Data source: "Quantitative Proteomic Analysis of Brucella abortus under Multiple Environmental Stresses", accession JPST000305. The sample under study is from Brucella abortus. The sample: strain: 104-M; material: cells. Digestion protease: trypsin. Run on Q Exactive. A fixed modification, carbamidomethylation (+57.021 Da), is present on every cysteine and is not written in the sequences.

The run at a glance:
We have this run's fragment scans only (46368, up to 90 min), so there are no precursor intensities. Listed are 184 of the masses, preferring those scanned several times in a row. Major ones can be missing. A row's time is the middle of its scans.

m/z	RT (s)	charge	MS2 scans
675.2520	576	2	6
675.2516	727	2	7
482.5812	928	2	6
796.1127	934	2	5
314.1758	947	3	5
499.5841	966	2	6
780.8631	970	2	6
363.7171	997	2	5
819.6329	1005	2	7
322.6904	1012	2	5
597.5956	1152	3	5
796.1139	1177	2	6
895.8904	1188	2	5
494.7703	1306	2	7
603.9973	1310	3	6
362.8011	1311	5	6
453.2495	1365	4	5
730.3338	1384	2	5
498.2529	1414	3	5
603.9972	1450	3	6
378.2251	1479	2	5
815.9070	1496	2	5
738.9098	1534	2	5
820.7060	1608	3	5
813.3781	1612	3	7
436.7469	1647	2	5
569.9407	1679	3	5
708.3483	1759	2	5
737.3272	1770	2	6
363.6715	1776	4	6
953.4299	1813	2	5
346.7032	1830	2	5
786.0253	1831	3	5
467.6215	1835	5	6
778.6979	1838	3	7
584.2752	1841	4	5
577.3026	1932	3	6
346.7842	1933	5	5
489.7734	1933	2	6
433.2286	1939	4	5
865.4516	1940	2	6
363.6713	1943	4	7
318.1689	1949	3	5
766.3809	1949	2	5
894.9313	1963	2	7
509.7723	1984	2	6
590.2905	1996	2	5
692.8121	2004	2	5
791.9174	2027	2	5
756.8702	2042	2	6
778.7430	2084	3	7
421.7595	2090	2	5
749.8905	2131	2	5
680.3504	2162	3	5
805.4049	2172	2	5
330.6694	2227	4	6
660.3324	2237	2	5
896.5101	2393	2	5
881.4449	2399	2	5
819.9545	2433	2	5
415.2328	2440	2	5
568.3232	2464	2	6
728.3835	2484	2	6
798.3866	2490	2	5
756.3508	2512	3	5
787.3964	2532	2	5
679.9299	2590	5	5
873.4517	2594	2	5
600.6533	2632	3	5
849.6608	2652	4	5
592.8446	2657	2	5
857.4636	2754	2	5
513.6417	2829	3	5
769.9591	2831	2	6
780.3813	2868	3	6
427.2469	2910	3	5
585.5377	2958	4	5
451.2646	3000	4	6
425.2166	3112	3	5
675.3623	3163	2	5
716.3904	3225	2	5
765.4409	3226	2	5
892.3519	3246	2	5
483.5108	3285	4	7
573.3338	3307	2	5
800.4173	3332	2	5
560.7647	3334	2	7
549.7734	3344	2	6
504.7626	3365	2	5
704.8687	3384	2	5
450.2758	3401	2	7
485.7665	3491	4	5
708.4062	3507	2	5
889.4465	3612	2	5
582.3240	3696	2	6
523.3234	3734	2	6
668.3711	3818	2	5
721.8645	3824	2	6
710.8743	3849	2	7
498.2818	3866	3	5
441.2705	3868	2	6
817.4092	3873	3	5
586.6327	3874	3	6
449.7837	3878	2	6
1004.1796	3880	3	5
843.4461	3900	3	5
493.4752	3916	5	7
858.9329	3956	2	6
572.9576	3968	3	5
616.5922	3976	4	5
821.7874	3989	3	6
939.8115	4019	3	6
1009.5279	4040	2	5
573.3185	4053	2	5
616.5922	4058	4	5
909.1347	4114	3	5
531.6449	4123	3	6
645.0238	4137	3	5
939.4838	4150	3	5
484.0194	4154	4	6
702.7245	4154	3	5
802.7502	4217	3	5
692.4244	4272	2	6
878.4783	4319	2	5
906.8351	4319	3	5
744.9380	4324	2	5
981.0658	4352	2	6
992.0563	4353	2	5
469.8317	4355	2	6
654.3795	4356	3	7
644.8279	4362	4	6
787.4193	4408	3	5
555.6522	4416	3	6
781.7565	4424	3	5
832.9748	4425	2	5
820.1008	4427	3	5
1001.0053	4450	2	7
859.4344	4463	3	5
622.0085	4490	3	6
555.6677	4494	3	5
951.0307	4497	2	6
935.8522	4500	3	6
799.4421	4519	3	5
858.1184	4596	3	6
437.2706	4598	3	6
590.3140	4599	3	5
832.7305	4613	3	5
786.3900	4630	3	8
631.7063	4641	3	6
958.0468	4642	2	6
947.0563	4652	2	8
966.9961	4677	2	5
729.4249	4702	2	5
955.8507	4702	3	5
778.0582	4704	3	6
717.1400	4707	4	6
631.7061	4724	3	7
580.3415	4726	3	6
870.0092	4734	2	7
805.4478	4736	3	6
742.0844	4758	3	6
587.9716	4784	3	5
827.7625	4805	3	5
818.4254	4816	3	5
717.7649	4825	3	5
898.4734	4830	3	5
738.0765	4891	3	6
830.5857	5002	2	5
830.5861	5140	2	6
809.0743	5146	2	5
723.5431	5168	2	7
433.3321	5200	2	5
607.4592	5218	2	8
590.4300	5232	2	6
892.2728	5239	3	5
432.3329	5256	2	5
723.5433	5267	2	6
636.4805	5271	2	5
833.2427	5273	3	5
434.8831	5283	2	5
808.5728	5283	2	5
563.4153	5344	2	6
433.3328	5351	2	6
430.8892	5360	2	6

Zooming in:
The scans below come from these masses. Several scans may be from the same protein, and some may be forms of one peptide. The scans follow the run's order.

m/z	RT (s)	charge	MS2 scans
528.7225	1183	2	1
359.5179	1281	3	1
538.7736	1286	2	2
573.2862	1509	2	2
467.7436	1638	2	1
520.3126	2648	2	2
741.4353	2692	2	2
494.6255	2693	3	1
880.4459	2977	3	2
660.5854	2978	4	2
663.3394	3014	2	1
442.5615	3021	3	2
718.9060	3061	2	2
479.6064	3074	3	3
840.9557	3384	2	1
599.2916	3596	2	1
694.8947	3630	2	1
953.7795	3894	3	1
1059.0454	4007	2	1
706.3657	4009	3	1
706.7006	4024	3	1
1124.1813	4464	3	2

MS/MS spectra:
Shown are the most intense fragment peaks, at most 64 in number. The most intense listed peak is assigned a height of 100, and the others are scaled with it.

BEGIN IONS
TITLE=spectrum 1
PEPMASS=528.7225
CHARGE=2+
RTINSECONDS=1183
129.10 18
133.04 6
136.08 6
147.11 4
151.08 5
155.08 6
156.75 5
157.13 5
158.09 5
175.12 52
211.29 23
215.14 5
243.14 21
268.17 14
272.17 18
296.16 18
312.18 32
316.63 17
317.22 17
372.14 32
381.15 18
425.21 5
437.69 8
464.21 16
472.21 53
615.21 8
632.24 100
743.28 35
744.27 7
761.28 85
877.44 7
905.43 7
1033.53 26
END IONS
Top hit: (pyro)-QALECCHR, probability 0.99
From: S-(hydroxymethyl)glutathione dehydrogenase (BruAb1_0127, Q57FP2)
Explained peaks: [(632.24, "y4"), (761.28, "y5"), (472.21, "y3"), (175.12, "y1"), (743.28, "y5-18"), (312.18, "y2"), (372.14, "y5-18(2+)"), (243.14, "int(LE)"), (296.16, "b3"), (381.15, "y5(2+)"), (316.63, "y4(2+)"), (268.17, "a3"), (437.69, "y6(2+)"), (615.21, "y4-17"), (133.04, "imm(C(cam))"), (155.08, "a2"), (158.09, "y1-17"), (425.21, "b4"), (215.14, "int(LE-28)")]

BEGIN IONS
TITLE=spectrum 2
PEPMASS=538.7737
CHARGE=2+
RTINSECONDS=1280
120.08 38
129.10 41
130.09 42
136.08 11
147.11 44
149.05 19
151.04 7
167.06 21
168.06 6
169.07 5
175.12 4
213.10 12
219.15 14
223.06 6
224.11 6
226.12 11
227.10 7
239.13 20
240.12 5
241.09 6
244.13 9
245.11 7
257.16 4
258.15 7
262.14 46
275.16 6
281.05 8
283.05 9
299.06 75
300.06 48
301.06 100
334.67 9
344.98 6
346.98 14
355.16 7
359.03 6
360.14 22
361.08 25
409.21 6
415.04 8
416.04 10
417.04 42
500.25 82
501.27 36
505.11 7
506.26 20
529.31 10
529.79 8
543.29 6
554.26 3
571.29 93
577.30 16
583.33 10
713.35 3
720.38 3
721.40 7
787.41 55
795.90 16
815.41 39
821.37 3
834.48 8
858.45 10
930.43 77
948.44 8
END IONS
Top hit: VREDAPFDK, probability 0.99
From: S-(hydroxymethyl)glutathione dehydrogenase (BruAb1_0127, Q57FP2)
Explained peaks: [(571.29, "b5"), (500.25, "b4"), (930.43, "b8"), (787.41, "a7"), (262.14, "y2"), (147.11, "y1"), (130.09, "y1-17"), (129.10, "y1-18"), (815.41, "b7"), (120.08, "imm(F)"), (506.26, "y4"), (577.30, "y5"), (244.13, "y2-18"), (334.67, "b6(2+)"), (245.11, "y2-17"), (409.21, "y3"), (543.29, "a5"), (554.26, "b5-17"), (821.37, "y7")]

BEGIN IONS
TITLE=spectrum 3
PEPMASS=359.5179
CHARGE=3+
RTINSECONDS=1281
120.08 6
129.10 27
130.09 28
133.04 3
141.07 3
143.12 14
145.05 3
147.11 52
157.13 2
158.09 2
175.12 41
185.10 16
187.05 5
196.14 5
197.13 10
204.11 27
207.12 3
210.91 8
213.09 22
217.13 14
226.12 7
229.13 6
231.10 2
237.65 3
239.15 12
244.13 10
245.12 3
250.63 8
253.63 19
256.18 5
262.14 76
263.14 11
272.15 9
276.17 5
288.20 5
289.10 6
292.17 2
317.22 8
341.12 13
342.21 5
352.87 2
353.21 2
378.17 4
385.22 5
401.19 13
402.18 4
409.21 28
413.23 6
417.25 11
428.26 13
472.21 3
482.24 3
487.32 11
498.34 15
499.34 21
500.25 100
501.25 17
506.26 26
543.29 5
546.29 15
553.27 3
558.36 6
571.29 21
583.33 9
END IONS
The same neutral mass as scan 2, at another charge and at about the same time. Shared peaks include scan 2's b5, y1, y2, y3 and y4.
Top hit: VREDAPFDK, probability 0.99
From: S-(hydroxymethyl)glutathione dehydrogenase (BruAb1_0127, Q57FP2)
Explained peaks: [(262.14, "y2"), (147.11, "y1"), (409.21, "y3"), (130.09, "y1-17"), (129.10, "y1-18"), (506.26, "y4"), (571.29, "b5"), (253.63, "y4(2+)"), (239.15, "b2-17"), (244.13, "y2-18"), (250.63, "b4(2+)"), (120.08, "b2-17(2+)"), (385.22, "b3"), (256.18, "b2"), (543.29, "a5"), (402.18, "y7-18(2+)"), (245.12, "y4-17(2+)"), (482.24, "b4-18"), (472.21, "int(REDA)"), (553.27, "b5-18")]

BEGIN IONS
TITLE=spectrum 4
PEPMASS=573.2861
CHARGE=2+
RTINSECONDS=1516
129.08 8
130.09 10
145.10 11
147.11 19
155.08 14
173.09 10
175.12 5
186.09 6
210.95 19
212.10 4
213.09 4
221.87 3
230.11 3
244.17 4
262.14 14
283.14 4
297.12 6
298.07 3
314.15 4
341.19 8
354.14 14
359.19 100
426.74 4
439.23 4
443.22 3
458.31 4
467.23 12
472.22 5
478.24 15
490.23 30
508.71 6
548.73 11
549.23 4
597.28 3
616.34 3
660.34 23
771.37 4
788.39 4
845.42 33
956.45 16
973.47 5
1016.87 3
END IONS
Top hit: ATQGQGLMPDK, probability 0.99
From: S-(hydroxymethyl)glutathione dehydrogenase (BruAb1_0127, Q57FP2)
Explained peaks: [(359.19, "y3"), (845.42, "y8"), (490.23, "y4"), (660.34, "y6"), (147.11, "y1"), (956.45, "y9-17"), (478.24, "y9-18(2+)"), (155.08, "b2-18"), (262.14, "y2"), (145.10, "a2"), (130.09, "y1-17"), (173.09, "b2"), (341.19, "y3-18"), (186.09, "int(QG)"), (472.22, "y4-18"), (973.47, "y9"), (771.37, "y7-17"), (213.09, "int(PD)"), (788.39, "y7"), (212.10, "int(TQ-18)"), (314.15, "int(QGQ)"), (283.14, "b3-18"), (230.11, "int(TQ)")]

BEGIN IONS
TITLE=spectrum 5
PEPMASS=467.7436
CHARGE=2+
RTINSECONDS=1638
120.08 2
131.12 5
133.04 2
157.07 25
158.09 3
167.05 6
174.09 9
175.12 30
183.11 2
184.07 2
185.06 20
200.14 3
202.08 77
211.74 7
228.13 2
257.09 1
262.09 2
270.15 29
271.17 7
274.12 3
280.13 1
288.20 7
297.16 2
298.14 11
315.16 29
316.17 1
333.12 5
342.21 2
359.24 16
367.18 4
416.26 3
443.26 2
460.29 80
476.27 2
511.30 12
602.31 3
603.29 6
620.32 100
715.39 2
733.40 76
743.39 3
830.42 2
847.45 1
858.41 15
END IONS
Top hit: SNLCTAIR, probability 0.99
From: S-(hydroxymethyl)glutathione dehydrogenase (BruAb1_0127, Q57FP2)
Explained peaks: [(620.32, "y5"), (460.29, "y4"), (202.08, "b2"), (733.40, "y6"), (175.12, "y1"), (315.16, "b3"), (185.06, "b2-17"), (359.24, "y3"), (298.14, "b3-17"), (174.09, "a2"), (288.20, "y2"), (603.29, "y5-17"), (333.12, "int(CTA)"), (602.31, "y5-18"), (158.09, "y1-17"), (274.12, "int(LC)"), (200.14, "int(NL-28)"), (830.42, "y7-17"), (228.13, "int(NL)"), (184.07, "b2-18"), (297.16, "b3-18"), (715.39, "y6-18"), (133.04, "imm(C(cam))"), (443.26, "y4-17"), (262.09, "int(CT)"), (342.21, "y3-17"), (847.45, "y7")]

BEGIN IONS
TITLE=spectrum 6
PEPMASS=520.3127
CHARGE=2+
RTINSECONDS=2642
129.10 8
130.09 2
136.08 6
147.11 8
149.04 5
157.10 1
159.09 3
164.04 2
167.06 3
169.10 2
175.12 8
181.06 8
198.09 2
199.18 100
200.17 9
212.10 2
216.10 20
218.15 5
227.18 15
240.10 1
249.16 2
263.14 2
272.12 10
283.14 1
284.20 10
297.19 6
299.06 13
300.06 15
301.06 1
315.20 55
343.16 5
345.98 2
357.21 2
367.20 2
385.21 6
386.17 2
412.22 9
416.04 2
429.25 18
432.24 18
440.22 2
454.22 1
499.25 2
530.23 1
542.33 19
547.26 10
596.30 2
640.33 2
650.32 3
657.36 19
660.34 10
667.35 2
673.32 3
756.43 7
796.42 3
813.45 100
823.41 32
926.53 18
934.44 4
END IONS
Top hit: IIGVDINPAK, probability 0.99
From: S-(hydroxymethyl)glutathione dehydrogenase (BruAb1_0127, Q57FP2)
Explained peaks: [(199.18, "a2"), (813.45, "y8"), (315.20, "y3"), (542.33, "y5"), (657.36, "y6"), (429.25, "y4"), (926.53, "y9"), (227.18, "b2"), (284.20, "b3"), (272.12, "int(GVD)"), (412.22, "y4-17"), (129.10, "y1-18"), (147.11, "y1"), (756.43, "y7"), (385.21, "int(IGVD)"), (297.19, "y3-18"), (343.16, "int(DIN)"), (218.15, "y2"), (796.42, "y8-17"), (440.22, "int(DINP)"), (169.10, "int(PA)"), (212.10, "int(NP)"), (130.09, "y1-17"), (640.33, "y6-17"), (157.10, "int(GV)"), (283.14, "int(NPA)")]
Probably co-isolated: SQYIDWAR/2 at m/z 519.76, with y1 175.12, b2 216.10, y3 432.24, y4 547.26, y5 660.34, y6 823.41

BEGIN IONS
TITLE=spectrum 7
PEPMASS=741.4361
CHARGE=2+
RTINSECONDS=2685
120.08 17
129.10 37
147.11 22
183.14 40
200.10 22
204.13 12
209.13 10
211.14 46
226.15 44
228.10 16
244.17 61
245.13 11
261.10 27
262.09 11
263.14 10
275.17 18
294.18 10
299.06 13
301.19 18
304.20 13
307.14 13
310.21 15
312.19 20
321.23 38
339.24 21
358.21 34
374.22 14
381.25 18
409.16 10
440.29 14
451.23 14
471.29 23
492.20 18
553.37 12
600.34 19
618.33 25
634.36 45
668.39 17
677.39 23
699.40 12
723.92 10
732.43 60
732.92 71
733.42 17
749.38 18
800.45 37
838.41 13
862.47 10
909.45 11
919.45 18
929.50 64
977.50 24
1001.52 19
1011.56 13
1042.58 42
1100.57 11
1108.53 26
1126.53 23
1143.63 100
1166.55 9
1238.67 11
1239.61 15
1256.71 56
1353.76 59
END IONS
Top hit: KPLTIETVEIGGPK, probability 0.99
From: S-(hydroxymethyl)glutathione dehydrogenase (BruAb1_0127, Q57FP2)
Explained peaks: [(1143.63, "y11"), (732.92, "precursor-17(2+)"), (929.50, "y9"), (244.17, "y2"), (732.43, "precursor-18(2+)"), (1353.76, "y13"), (1256.71, "y12"), (211.14, "int(PL)"), (226.15, "b2"), (1042.58, "y10"), (321.23, "b3-18"), (800.45, "y8"), (129.10, "y1-18"), (358.21, "y4"), (471.29, "y5"), (677.39, "y13(2+)"), (339.24, "b3"), (312.19, "int(PLT)"), (600.34, "y6"), (301.19, "y3"), (440.29, "b4"), (699.40, "y7"), (553.37, "b5"), (294.18, "int(PLT-18)"), (209.13, "b2-17")]

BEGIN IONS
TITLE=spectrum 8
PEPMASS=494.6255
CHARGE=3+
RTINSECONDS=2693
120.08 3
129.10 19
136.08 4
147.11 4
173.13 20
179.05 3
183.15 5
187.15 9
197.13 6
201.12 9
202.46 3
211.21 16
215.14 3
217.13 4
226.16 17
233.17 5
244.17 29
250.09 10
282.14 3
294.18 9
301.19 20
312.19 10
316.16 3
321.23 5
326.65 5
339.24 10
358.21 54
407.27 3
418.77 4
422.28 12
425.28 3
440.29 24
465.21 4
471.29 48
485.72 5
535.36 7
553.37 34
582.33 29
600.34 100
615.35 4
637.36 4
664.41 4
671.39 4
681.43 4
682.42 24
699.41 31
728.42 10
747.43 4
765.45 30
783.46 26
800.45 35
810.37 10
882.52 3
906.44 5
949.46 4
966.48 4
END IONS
The same neutral mass as scan 7, at another charge and at about the same time. Shared peaks include scan 7's b5, y2, y3, y4, y5, y6, y7 and y8.
Top hit: KPLTIETVEIGGPK, probability 0.99
From: S-(hydroxymethyl)glutathione dehydrogenase (BruAb1_0127, Q57FP2)
Explained peaks: [(600.34, "y6"), (358.21, "y4"), (471.29, "y5"), (800.45, "y8"), (553.37, "b5"), (699.41, "y7"), (765.45, "b7-18"), (582.33, "y6-18"), (244.17, "y2"), (783.46, "b7"), (440.29, "b4"), (682.42, "b6"), (301.19, "y3"), (173.13, "int(TV-28)"), (129.10, "y1-18"), (226.16, "b2"), (422.28, "b4-18"), (312.19, "int(PLT)"), (339.24, "b3"), (294.18, "int(PLT-18)"), (187.15, "int(LT-28)"), (201.12, "int(TV)"), (535.36, "b5-18"), (197.13, "int(LT-18)"), (321.23, "b3-18"), (147.11, "y1"), (664.41, "b6-18"), (425.28, "int(PLTI)"), (882.52, "b8"), (215.14, "int(LT)")]

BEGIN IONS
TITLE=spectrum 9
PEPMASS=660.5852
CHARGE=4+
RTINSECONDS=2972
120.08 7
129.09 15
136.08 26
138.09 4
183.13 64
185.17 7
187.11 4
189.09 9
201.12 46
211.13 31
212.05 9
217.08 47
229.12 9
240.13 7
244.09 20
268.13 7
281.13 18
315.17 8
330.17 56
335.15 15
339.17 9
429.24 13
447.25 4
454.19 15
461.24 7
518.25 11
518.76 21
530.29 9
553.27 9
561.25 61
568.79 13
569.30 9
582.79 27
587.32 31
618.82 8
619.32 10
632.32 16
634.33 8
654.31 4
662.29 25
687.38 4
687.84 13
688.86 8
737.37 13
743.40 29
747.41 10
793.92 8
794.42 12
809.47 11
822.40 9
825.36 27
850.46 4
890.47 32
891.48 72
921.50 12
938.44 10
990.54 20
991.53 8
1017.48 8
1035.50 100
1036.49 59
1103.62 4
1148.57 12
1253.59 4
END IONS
Top hit: EVGADVTSVKPGDHVIPLYTPECR, probability 0.90
From: S-(hydroxymethyl)glutathione dehydrogenase (BruAb1_0127, Q57FP2)
Explained peaks: [(1035.50, "y8"), (561.25, "y4"), (201.12, "a2"), (825.36, "y6"), (136.08, "imm(Y)"), (662.29, "y5"), (244.09, "int(GAD)"), (281.13, "y4(2+)"), (335.15, "y2"), (454.19, "b5-18"), (737.37, "b15-18(2+)"), (687.84, "b14-18(2+)"), (794.42, "b16-17(2+)"), (1148.57, "y9"), (518.25, "y8(2+)"), (938.44, "y7"), (619.32, "int(PGDHVI)"), (822.40, "b23(3+)"), (229.12, "b2"), (553.27, "b6-18"), (339.17, "b4-18"), (793.92, "b16-18(2+)"), (1017.48, "y8-18"), (268.13, "b3-18"), (654.31, "b7-18")]

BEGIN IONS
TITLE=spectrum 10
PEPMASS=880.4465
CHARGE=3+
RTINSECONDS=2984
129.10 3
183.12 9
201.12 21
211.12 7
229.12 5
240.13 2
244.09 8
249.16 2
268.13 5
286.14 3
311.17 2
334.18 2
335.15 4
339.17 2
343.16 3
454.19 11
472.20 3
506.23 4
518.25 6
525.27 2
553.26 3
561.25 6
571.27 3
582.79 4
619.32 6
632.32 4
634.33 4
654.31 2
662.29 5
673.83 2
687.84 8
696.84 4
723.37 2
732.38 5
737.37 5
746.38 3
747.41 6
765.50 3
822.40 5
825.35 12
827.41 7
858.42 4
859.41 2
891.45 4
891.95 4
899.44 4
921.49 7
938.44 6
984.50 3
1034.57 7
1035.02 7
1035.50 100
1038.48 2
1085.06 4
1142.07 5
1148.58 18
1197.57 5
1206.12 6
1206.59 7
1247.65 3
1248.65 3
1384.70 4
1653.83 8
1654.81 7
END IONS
The same neutral mass as scan 9, in a different charge state and at about the same time. Recurring here: that scan's y2, y4, y5, y6, y7, y8, y8(2+) and y9.
Top hit: EVGADVTSVKPGDHVIPLYTPECR, probability 0.99
From: S-(hydroxymethyl)glutathione dehydrogenase (BruAb1_0127, Q57FP2)
Explained peaks: [(1035.50, "y8"), (201.12, "a2"), (1148.58, "y9"), (825.35, "y6"), (454.19, "b5-18"), (1653.83, "y14"), (687.84, "b14-18(2+)"), (244.09, "int(GAD)"), (827.41, "y14(2+)"), (1035.02, "y18(2+)"), (518.25, "y8(2+)"), (561.25, "y4"), (619.32, "int(PGDHVI)"), (938.44, "y7"), (229.12, "b2"), (1142.07, "y20(2+)"), (268.13, "b3-18"), (662.29, "y5"), (737.37, "b15-18(2+)"), (891.95, "y15(2+) 13C"), (696.84, "b14(2+)"), (858.42, "b9"), (1384.70, "y11"), (335.15, "y2"), (891.45, "y15(2+)"), (506.23, "int(PGDHV)"), (472.20, "b5"), (746.38, "b15(2+)"), (571.27, "b6"), (984.50, "y17(2+)"), (553.26, "b6-18"), (286.14, "b3"), (1248.65, "y10 13C"), (343.16, "int(VGAD)"), (1247.65, "y10"), (339.17, "b4-18"), (654.31, "b7-18")]

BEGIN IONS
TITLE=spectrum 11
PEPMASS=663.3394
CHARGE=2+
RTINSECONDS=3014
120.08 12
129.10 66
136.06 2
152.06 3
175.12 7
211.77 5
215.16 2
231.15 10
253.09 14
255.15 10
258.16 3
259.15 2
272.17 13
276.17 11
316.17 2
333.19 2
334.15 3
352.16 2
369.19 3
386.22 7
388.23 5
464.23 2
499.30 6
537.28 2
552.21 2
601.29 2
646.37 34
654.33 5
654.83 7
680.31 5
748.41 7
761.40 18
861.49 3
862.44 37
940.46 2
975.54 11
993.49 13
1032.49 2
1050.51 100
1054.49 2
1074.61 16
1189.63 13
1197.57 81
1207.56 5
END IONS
Top hit: KFGMTDFINPR, probability 0.99
From: S-(hydroxymethyl)glutathione dehydrogenase (BruAb1_0127, Q57FP2)
Explained peaks: [(1050.51, "y9"), (1197.57, "y10"), (862.44, "y7"), (646.37, "y5"), (761.40, "y6"), (993.49, "y8"), (272.17, "y2"), (120.08, "imm(F)"), (276.17, "b2"), (255.15, "y2-17"), (654.83, "precursor-17(2+)"), (386.22, "y3"), (175.12, "y1"), (499.30, "y4"), (654.33, "precursor-18(2+)"), (680.31, "b6"), (258.16, "b2-18"), (369.19, "y3-17"), (940.46, "b8"), (1054.49, "b9"), (316.17, "b3-17"), (464.23, "b4"), (259.15, "b2-17"), (1032.49, "y9-18"), (333.19, "b3")]

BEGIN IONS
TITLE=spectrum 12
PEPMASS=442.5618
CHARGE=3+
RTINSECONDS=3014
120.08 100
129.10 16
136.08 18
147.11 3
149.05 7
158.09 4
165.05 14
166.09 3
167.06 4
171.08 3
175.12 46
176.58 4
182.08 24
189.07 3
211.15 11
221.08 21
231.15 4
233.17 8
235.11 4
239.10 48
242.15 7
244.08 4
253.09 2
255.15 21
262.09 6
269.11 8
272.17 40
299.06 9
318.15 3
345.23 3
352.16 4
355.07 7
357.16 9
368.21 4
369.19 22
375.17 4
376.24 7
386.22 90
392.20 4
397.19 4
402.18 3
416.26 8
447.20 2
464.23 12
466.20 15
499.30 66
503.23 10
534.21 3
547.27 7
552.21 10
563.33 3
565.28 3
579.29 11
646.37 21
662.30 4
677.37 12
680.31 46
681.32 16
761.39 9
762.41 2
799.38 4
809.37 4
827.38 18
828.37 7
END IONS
Same neutral mass as scan 11, in a different charge state and at about the same time. Shared peaks include that scan's b4, b6, y1, y2, y3, y4, y5 and y6.
Top hit: KFGMTDFINPR, probability 0.99
From: S-(hydroxymethyl)glutathione dehydrogenase (BruAb1_0127, Q57FP2)
Explained peaks: [(120.08, "imm(F)"), (386.22, "y3"), (499.30, "y4"), (680.31, "b6"), (175.12, "y1"), (272.17, "y2"), (369.19, "y3-17"), (255.15, "y2-17"), (646.37, "y5"), (827.38, "b7"), (464.23, "b4"), (761.39, "y6"), (547.27, "b5-18"), (799.38, "a7"), (158.09, "y1-17"), (368.21, "y3-18"), (809.37, "b7-18"), (662.30, "b6-18"), (565.28, "b5"), (189.07, "int(GM)"), (447.20, "b4-17")]

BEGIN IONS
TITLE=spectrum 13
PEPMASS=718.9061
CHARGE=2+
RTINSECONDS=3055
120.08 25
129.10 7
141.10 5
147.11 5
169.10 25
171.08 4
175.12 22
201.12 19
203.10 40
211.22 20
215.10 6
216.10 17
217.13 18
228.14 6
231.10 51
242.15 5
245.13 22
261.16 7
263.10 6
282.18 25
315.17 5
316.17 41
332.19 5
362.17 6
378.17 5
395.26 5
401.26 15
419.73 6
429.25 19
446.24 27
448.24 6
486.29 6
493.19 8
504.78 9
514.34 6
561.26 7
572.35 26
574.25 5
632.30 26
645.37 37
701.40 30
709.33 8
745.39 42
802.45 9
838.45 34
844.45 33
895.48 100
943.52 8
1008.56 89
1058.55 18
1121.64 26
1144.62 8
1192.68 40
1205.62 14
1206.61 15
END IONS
Top hit: FPAILGHEGAGIVR, probability 0.99
From: S-(hydroxymethyl)glutathione dehydrogenase (BruAb1_0127, Q57FP2)
Explained peaks: [(895.48, "y9"), (1008.56, "y10"), (316.17, "b3"), (1192.68, "y12"), (645.37, "y13(2+)"), (838.45, "y8"), (701.40, "y7"), (1121.64, "y11"), (572.35, "y6"), (120.08, "imm(F)"), (282.18, "int(PAI)"), (169.10, "int(PA)"), (245.13, "b2"), (175.12, "y1"), (429.25, "b4"), (217.13, "a2"), (401.26, "a4"), (504.78, "y10(2+)"), (448.24, "y9(2+)"), (419.73, "y8(2+)"), (242.15, "int(AGI)"), (141.10, "int(PA-28)")]
Probably co-isolated: TEFDVVLADGGANK/2 at m/z 718.36, with y1 147.11, b2 231.10, y2 261.16, y3 332.19, b3 378.17, y5 446.24, b4 493.19, y7 632.30, y8 745.39, y9 844.45, y10 943.52, y11 1058.55, y12 1205.62

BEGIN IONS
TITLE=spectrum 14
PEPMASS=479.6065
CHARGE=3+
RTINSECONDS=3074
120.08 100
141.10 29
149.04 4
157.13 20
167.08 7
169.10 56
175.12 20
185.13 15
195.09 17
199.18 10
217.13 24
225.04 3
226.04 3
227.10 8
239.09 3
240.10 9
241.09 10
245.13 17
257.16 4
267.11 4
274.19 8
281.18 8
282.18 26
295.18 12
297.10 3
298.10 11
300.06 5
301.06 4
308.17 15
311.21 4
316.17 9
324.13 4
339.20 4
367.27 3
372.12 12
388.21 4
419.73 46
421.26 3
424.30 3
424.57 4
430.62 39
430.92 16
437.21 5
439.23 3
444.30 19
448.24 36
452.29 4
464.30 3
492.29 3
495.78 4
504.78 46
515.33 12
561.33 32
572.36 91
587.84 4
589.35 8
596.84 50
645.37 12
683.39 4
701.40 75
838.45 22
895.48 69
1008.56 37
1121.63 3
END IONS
Same neutral mass as scan 13, at another charge and at about the same time. The peaks in common include that scan's y7, y8, y8(2+), y9, y9(2+), y10, y10(2+) and y13(2+).
Top hit: FPAILGHEGAGIVR, probability 0.99
From: S-(hydroxymethyl)glutathione dehydrogenase (BruAb1_0127, Q57FP2)
Explained peaks: [(120.08, "imm(F)"), (572.36, "y6"), (701.40, "y7"), (895.48, "y9"), (169.10, "int(PA)"), (596.84, "y12(2+)"), (419.73, "y8(2+)"), (504.78, "y10(2+)"), (1008.56, "y10"), (448.24, "y9(2+)"), (561.33, "y11(2+)"), (141.10, "int(PA-28)"), (282.18, "int(PAI)"), (217.13, "a2"), (838.45, "y8"), (157.13, "int(AI-28)"), (175.12, "y1"), (444.30, "y4"), (245.13, "b2"), (195.09, "int(GH)"), (185.13, "int(AI)"), (308.17, "int(LGH)"), (515.33, "y5"), (645.37, "y13(2+)"), (316.17, "b3"), (274.19, "y2"), (589.35, "int(PAILGH)"), (437.21, "int(LGHE)"), (587.84, "y12-18(2+)"), (324.13, "int(GHE)"), (683.39, "y7-18"), (257.16, "y2-17"), (452.29, "int(PAILG)"), (495.78, "y10-18(2+)"), (267.11, "int(HE)"), (439.23, "y9-18(2+)"), (421.26, "int(ILGH)")]

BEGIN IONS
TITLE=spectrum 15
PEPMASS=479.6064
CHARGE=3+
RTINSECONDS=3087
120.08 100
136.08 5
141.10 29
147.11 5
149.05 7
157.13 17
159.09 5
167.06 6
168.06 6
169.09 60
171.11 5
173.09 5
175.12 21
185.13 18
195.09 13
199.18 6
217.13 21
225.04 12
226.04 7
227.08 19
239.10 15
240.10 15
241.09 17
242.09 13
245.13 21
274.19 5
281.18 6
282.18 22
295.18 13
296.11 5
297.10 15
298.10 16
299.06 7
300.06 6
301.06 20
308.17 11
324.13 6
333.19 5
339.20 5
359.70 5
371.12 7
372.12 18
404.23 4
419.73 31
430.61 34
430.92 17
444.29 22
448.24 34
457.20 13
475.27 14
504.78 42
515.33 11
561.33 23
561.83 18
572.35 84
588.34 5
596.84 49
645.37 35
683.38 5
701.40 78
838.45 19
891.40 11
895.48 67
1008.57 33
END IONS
Same neutral mass as scan 13, in a different charge state. Recurring here: that scan's y7, y8, y8(2+), y9, y9(2+), y10, y10(2+) and y13(2+).
Top hit: FPAILGHEGAGIVR, probability 0.99
From: S-(hydroxymethyl)glutathione dehydrogenase (BruAb1_0127, Q57FP2)
Explained peaks: [(120.08, "imm(F)"), (572.35, "y6"), (701.40, "y7"), (895.48, "y9"), (596.84, "y12(2+)"), (504.78, "y10(2+)"), (645.37, "y13(2+)"), (448.24, "y9(2+)"), (1008.57, "y10"), (419.73, "y8(2+)"), (561.33, "y11(2+)"), (444.29, "y4"), (282.18, "int(PAI)"), (217.13, "a2"), (175.12, "y1"), (245.13, "b2"), (838.45, "y8"), (185.13, "int(AI)"), (157.13, "int(AI-28)"), (195.09, "int(GH)"), (308.17, "int(LGH)"), (515.33, "y5"), (324.13, "int(GHE)"), (171.11, "int(LG)"), (274.19, "y2"), (683.38, "y7-18")]

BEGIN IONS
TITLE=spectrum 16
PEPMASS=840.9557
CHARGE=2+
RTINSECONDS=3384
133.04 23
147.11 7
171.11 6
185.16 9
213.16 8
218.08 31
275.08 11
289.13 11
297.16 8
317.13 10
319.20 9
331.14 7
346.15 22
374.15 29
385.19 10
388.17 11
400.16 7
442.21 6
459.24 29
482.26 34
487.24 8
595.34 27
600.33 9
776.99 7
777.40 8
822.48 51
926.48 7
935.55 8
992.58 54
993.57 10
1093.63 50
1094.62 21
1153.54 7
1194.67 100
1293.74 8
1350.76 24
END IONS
Top hit: IGCGVTTGIGAVIYTAK, probability 0.99
From: S-(hydroxymethyl)glutathione dehydrogenase (BruAb1_0127, Q57FP2)
Explained peaks: [(1194.67, "y12"), (992.58, "y10"), (822.48, "y8"), (1093.63, "y11"), (482.26, "y4"), (374.15, "int(GCGV)"), (459.24, "a5"), (595.34, "y5"), (1350.76, "y14"), (133.04, "imm(C(cam))"), (388.17, "b4"), (275.08, "int(GCG)"), (317.13, "int(CGV)"), (185.16, "int(VI-28)"), (319.20, "y3"), (1293.74, "y13"), (213.16, "int(VI)"), (935.55, "y9"), (487.24, "b5"), (147.11, "y1"), (331.14, "b3"), (171.11, "b2")]

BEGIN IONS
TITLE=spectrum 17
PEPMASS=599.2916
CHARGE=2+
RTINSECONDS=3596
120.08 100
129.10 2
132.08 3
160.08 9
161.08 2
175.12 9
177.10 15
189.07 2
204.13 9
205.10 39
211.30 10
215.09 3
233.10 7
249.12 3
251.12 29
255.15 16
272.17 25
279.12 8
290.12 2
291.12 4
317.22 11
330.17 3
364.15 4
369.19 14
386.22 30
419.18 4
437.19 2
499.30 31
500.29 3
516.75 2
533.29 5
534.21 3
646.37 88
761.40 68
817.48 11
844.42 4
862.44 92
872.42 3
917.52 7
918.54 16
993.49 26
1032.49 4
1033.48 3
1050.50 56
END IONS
Against scan 12, this peptide measures about 128.09 Da lighter. Shared peaks include that scan's y1, y2, y3, y4, y5 and y6. Moved by the same mass: that scan's b5 to 437.19 (b4 here).
Top hit: FGMTDFINPR, probability 0.99
From: S-(hydroxymethyl)glutathione dehydrogenase (BruAb1_0127, Q57FP2)
Explained peaks: [(120.08, "imm(F)"), (862.44, "y7"), (646.37, "y5"), (761.40, "y6"), (1050.50, "y9"), (205.10, "b2"), (499.30, "y4"), (386.22, "y3"), (993.49, "y8"), (272.17, "y2"), (255.15, "y2-17"), (177.10, "a2"), (369.19, "y3-17"), (175.12, "y1"), (233.10, "int(MT)"), (419.18, "b4-18"), (364.15, "int(TDF)"), (1032.49, "y9-18"), (215.09, "int(MT-18)"), (1033.48, "y9-17"), (534.21, "b5-18"), (437.19, "b4"), (290.12, "int(GMT)"), (189.07, "int(GM)"), (161.08, "int(GM-28)")]

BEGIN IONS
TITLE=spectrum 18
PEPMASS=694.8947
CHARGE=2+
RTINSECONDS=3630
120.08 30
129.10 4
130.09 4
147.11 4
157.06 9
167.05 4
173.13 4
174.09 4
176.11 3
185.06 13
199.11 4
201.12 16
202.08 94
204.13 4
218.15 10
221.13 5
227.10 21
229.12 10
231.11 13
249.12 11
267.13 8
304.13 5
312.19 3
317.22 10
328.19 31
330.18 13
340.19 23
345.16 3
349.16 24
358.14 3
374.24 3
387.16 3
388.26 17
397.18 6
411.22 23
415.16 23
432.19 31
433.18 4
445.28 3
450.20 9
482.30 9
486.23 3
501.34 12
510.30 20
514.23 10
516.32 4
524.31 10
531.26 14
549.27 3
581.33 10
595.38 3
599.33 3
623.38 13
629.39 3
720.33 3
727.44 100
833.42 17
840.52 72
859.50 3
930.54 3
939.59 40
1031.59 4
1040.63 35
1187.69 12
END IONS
Top hit: SNFTVLPEIAVAK, probability 0.99
From: S-(hydroxymethyl)glutathione dehydrogenase (BruAb1_0127, Q57FP2)
Explained peaks: [(727.44, "y7"), (202.08, "b2"), (840.52, "y8"), (939.59, "y9"), (1040.63, "y10"), (432.19, "b4-18"), (120.08, "imm(F)"), (411.22, "int(PEIA)"), (340.19, "int(LPE)"), (227.10, "int(PE)"), (510.30, "int(PEIAV)"), (388.26, "y4"), (201.12, "y2-17"), (531.26, "b5-18"), (185.06, "b2-17"), (231.11, "int(FT-18)"), (1187.69, "y11"), (501.34, "y5"), (249.12, "int(FT)"), (581.33, "int(PEIAVA)"), (218.15, "y2"), (317.22, "y3"), (450.20, "b4"), (221.13, "int(FT-28)"), (130.09, "y1-17"), (174.09, "a2"), (129.10, "y1-18"), (147.11, "y1"), (199.11, "int(PE-28)"), (549.27, "b5")]

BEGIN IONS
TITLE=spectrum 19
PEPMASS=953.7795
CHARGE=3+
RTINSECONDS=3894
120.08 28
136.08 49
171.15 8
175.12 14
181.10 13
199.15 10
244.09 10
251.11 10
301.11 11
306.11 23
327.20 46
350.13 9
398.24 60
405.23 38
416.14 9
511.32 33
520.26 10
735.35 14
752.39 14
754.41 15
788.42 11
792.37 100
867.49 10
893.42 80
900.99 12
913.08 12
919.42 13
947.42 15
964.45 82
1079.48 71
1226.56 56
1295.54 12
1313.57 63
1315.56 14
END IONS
Top hit: VVQAIQDLTDGGADYSFDATGNTDVMR, probability 0.99
From: S-(hydroxymethyl)glutathione dehydrogenase (BruAb1_0127, Q57FP2)
Explained peaks: [(792.37, "y7"), (964.45, "y9"), (893.42, "y8"), (1079.48, "y10"), (1313.57, "y12"), (398.24, "b4"), (1226.56, "y11"), (136.08, "imm(Y)"), (327.20, "b3"), (405.23, "y3"), (511.32, "b5"), (120.08, "imm(F)"), (754.41, "b7"), (947.42, "y9-17"), (735.35, "y6"), (175.12, "y1"), (301.11, "int(DGGA)"), (251.11, "int(YS)"), (520.26, "y4"), (199.15, "b2"), (244.09, "int(QD)"), (867.49, "b8"), (350.13, "int(ADY)"), (171.15, "a2")]

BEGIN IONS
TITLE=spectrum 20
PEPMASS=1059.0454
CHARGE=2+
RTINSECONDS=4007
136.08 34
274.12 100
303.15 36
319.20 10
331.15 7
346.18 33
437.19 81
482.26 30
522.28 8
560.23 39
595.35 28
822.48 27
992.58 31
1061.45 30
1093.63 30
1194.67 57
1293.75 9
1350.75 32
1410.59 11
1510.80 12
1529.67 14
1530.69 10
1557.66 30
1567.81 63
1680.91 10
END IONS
Against scan 16, this peptide measures about 436.18 Da heavier. The peaks in common include that scan's y4, y5, y8, y10, y11, y12, y13 and y14.
Top hit: ICYIGCGVTTGIGAVIYTAK, probability 0.99
From: S-(hydroxymethyl)glutathione dehydrogenase (BruAb1_0127, Q57FP2)
Explained peaks: [(274.12, "b2"), (437.19, "b3"), (1567.81, "y16"), (1194.67, "y12"), (136.08, "imm(Y)"), (1350.75, "y14"), (992.58, "y10"), (1093.63, "y11"), (482.26, "y4"), (595.35, "y5"), (822.48, "y8"), (1510.80, "y15"), (1680.91, "y17"), (319.20, "y3"), (1293.75, "y13")]

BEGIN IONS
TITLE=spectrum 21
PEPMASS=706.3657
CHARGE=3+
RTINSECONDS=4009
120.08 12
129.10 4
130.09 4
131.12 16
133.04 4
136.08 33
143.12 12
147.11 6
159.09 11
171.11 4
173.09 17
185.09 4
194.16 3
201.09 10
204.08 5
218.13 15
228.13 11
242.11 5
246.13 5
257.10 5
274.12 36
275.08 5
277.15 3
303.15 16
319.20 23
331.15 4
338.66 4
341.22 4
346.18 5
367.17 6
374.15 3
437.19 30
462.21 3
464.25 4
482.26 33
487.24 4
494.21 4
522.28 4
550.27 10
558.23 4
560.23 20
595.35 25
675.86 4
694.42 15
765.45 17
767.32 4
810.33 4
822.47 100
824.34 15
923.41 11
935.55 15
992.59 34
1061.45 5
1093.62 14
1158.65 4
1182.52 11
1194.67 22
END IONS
Same neutral mass as scan 20, at another charge and at about the same time. Recurring here: that scan's b3, y3, y4, y5, y8, y10, y11 and y12.
Top hit: ICYIGCGVTTGIGAVIYTAK, probability 0.99
From: S-(hydroxymethyl)glutathione dehydrogenase (BruAb1_0127, Q57FP2)
Explained peaks: [(822.47, "y8"), (274.12, "b2"), (992.59, "y10"), (136.08, "imm(Y)"), (482.26, "y4"), (437.19, "b3"), (595.35, "y5"), (319.20, "y3"), (1194.67, "y12"), (765.45, "y7"), (173.09, "int(TA)"), (935.55, "y9"), (824.34, "b7"), (694.42, "y6"), (1093.62, "y11"), (143.12, "int(IG-28)"), (228.13, "int(GIG)"), (1182.52, "b11"), (923.41, "b8"), (550.27, "b4"), (147.11, "y1"), (275.08, "int(GCG)"), (246.13, "a2"), (133.04, "imm(C(cam))"), (171.11, "int(IG)"), (341.22, "int(IGAV)"), (130.09, "y1-17"), (129.10, "y1-18"), (494.21, "int(CYIG)"), (767.32, "b6"), (464.25, "y4-18"), (331.15, "int(IGC)"), (277.15, "int(YI)"), (374.15, "int(GCGV)")]

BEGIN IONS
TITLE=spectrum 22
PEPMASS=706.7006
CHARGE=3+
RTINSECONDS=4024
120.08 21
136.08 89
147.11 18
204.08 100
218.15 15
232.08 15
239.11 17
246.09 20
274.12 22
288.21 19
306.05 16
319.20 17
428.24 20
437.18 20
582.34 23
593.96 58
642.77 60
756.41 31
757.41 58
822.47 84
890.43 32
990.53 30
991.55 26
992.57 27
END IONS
Top hit: ICYIGCGVTTGIGAVIYTAK selected as M+1, probability 0.90
From: S-(hydroxymethyl)glutathione dehydrogenase (BruAb1_0127, Q57FP2)
Explained peaks: [(136.08, "imm(Y)"), (822.47, "y8"), (992.57, "y10"), (274.12, "b2"), (437.18, "b3"), (147.11, "y1"), (319.20, "y3"), (218.15, "y2")]

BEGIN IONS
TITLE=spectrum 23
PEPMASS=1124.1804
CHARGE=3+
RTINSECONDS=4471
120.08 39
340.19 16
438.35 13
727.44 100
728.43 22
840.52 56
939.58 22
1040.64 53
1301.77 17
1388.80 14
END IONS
Against scan 18, this peptide measures about 1981.74 Da heavier. The peaks in common include scan 18's y7, y8, y9 and y10.
Top hit: FSCDGGEVFHYMGCSTFSNFTVLPEIAVAK, probability 0.60
From: S-(hydroxymethyl)glutathione dehydrogenase (BruAb1_0127, Q57FP2), if the peptide is right
Explained peaks: [(727.44, "y7"), (840.52, "y8"), (1040.64, "y10"), (120.08, "imm(F)"), (939.58, "y9"), (1301.77, "y12"), (1388.80, "y13")]

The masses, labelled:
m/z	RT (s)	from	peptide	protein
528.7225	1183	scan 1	(pyro)-QALECCHR	S-(hydroxymethyl)glutathione dehydrogenase (Q57FP2)
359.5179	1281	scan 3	VREDAPFDK	S-(hydroxymethyl)glutathione dehydrogenase (Q57FP2)
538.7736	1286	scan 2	VREDAPFDK	S-(hydroxymethyl)glutathione dehydrogenase (Q57FP2)
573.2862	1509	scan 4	ATQGQGLMPDK	S-(hydroxymethyl)glutathione dehydrogenase (Q57FP2)
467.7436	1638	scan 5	SNLCTAIR	S-(hydroxymethyl)glutathione dehydrogenase (Q57FP2)
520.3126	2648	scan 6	IIGVDINPAK	S-(hydroxymethyl)glutathione dehydrogenase (Q57FP2)
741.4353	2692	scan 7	KPLTIETVEIGGPK	S-(hydroxymethyl)glutathione dehydrogenase (Q57FP2)
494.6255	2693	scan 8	KPLTIETVEIGGPK	S-(hydroxymethyl)glutathione dehydrogenase (Q57FP2)
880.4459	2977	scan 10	EVGADVTSVKPGDHVIPLYTPECR	S-(hydroxymethyl)glutathione dehydrogenase (Q57FP2)
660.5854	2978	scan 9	EVGADVTSVKPGDHVIPLYTPECR	S-(hydroxymethyl)glutathione dehydrogenase (Q57FP2)
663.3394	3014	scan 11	KFGMTDFINPR	S-(hydroxymethyl)glutathione dehydrogenase (Q57FP2)
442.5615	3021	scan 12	KFGMTDFINPR	S-(hydroxymethyl)glutathione dehydrogenase (Q57FP2)
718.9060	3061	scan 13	FPAILGHEGAGIVR	S-(hydroxymethyl)glutathione dehydrogenase (Q57FP2)
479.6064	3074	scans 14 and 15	FPAILGHEGAGIVR	S-(hydroxymethyl)glutathione dehydrogenase (Q57FP2)
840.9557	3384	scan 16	IGCGVTTGIGAVIYTAK	S-(hydroxymethyl)glutathione dehydrogenase (Q57FP2)
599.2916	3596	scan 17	FGMTDFINPR	S-(hydroxymethyl)glutathione dehydrogenase (Q57FP2)
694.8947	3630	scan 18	SNFTVLPEIAVAK	S-(hydroxymethyl)glutathione dehydrogenase (Q57FP2)
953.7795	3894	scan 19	VVQAIQDLTDGGADYSFDATGNTDVMR	S-(hydroxymethyl)glutathione dehydrogenase (Q57FP2)
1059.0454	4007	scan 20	ICYIGCGVTTGIGAVIYTAK	S-(hydroxymethyl)glutathione dehydrogenase (Q57FP2)
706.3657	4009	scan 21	ICYIGCGVTTGIGAVIYTAK	S-(hydroxymethyl)glutathione dehydrogenase (Q57FP2)
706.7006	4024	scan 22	ICYIGCGVTTGIGAVIYTAK selected as M+1	S-(hydroxymethyl)glutathione dehydrogenase (Q57FP2)
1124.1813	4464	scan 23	FSCDGGEVFHYMGCSTFSNFTVLPEIAVAK (uncertain)	S-(hydroxymethyl)glutathione dehydrogenase (Q57FP2), if the peptide is right

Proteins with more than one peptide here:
- Scans 1, 2, 3, 4, 5, 6, 7, 8, 9, 10, 11, 12, 13, 14, 15, 16, 17, 18, 19, 20, 21 and 22: 14 peptides of S-(hydroxymethyl)glutathione dehydrogenase (BruAb1_0127, Q57FP2). These scans cover residues 13-26, 56-93, 103-121, 142-183, 214-223, 229-239 and 246-280 of its 370 residues. Scan 23 may belong here too.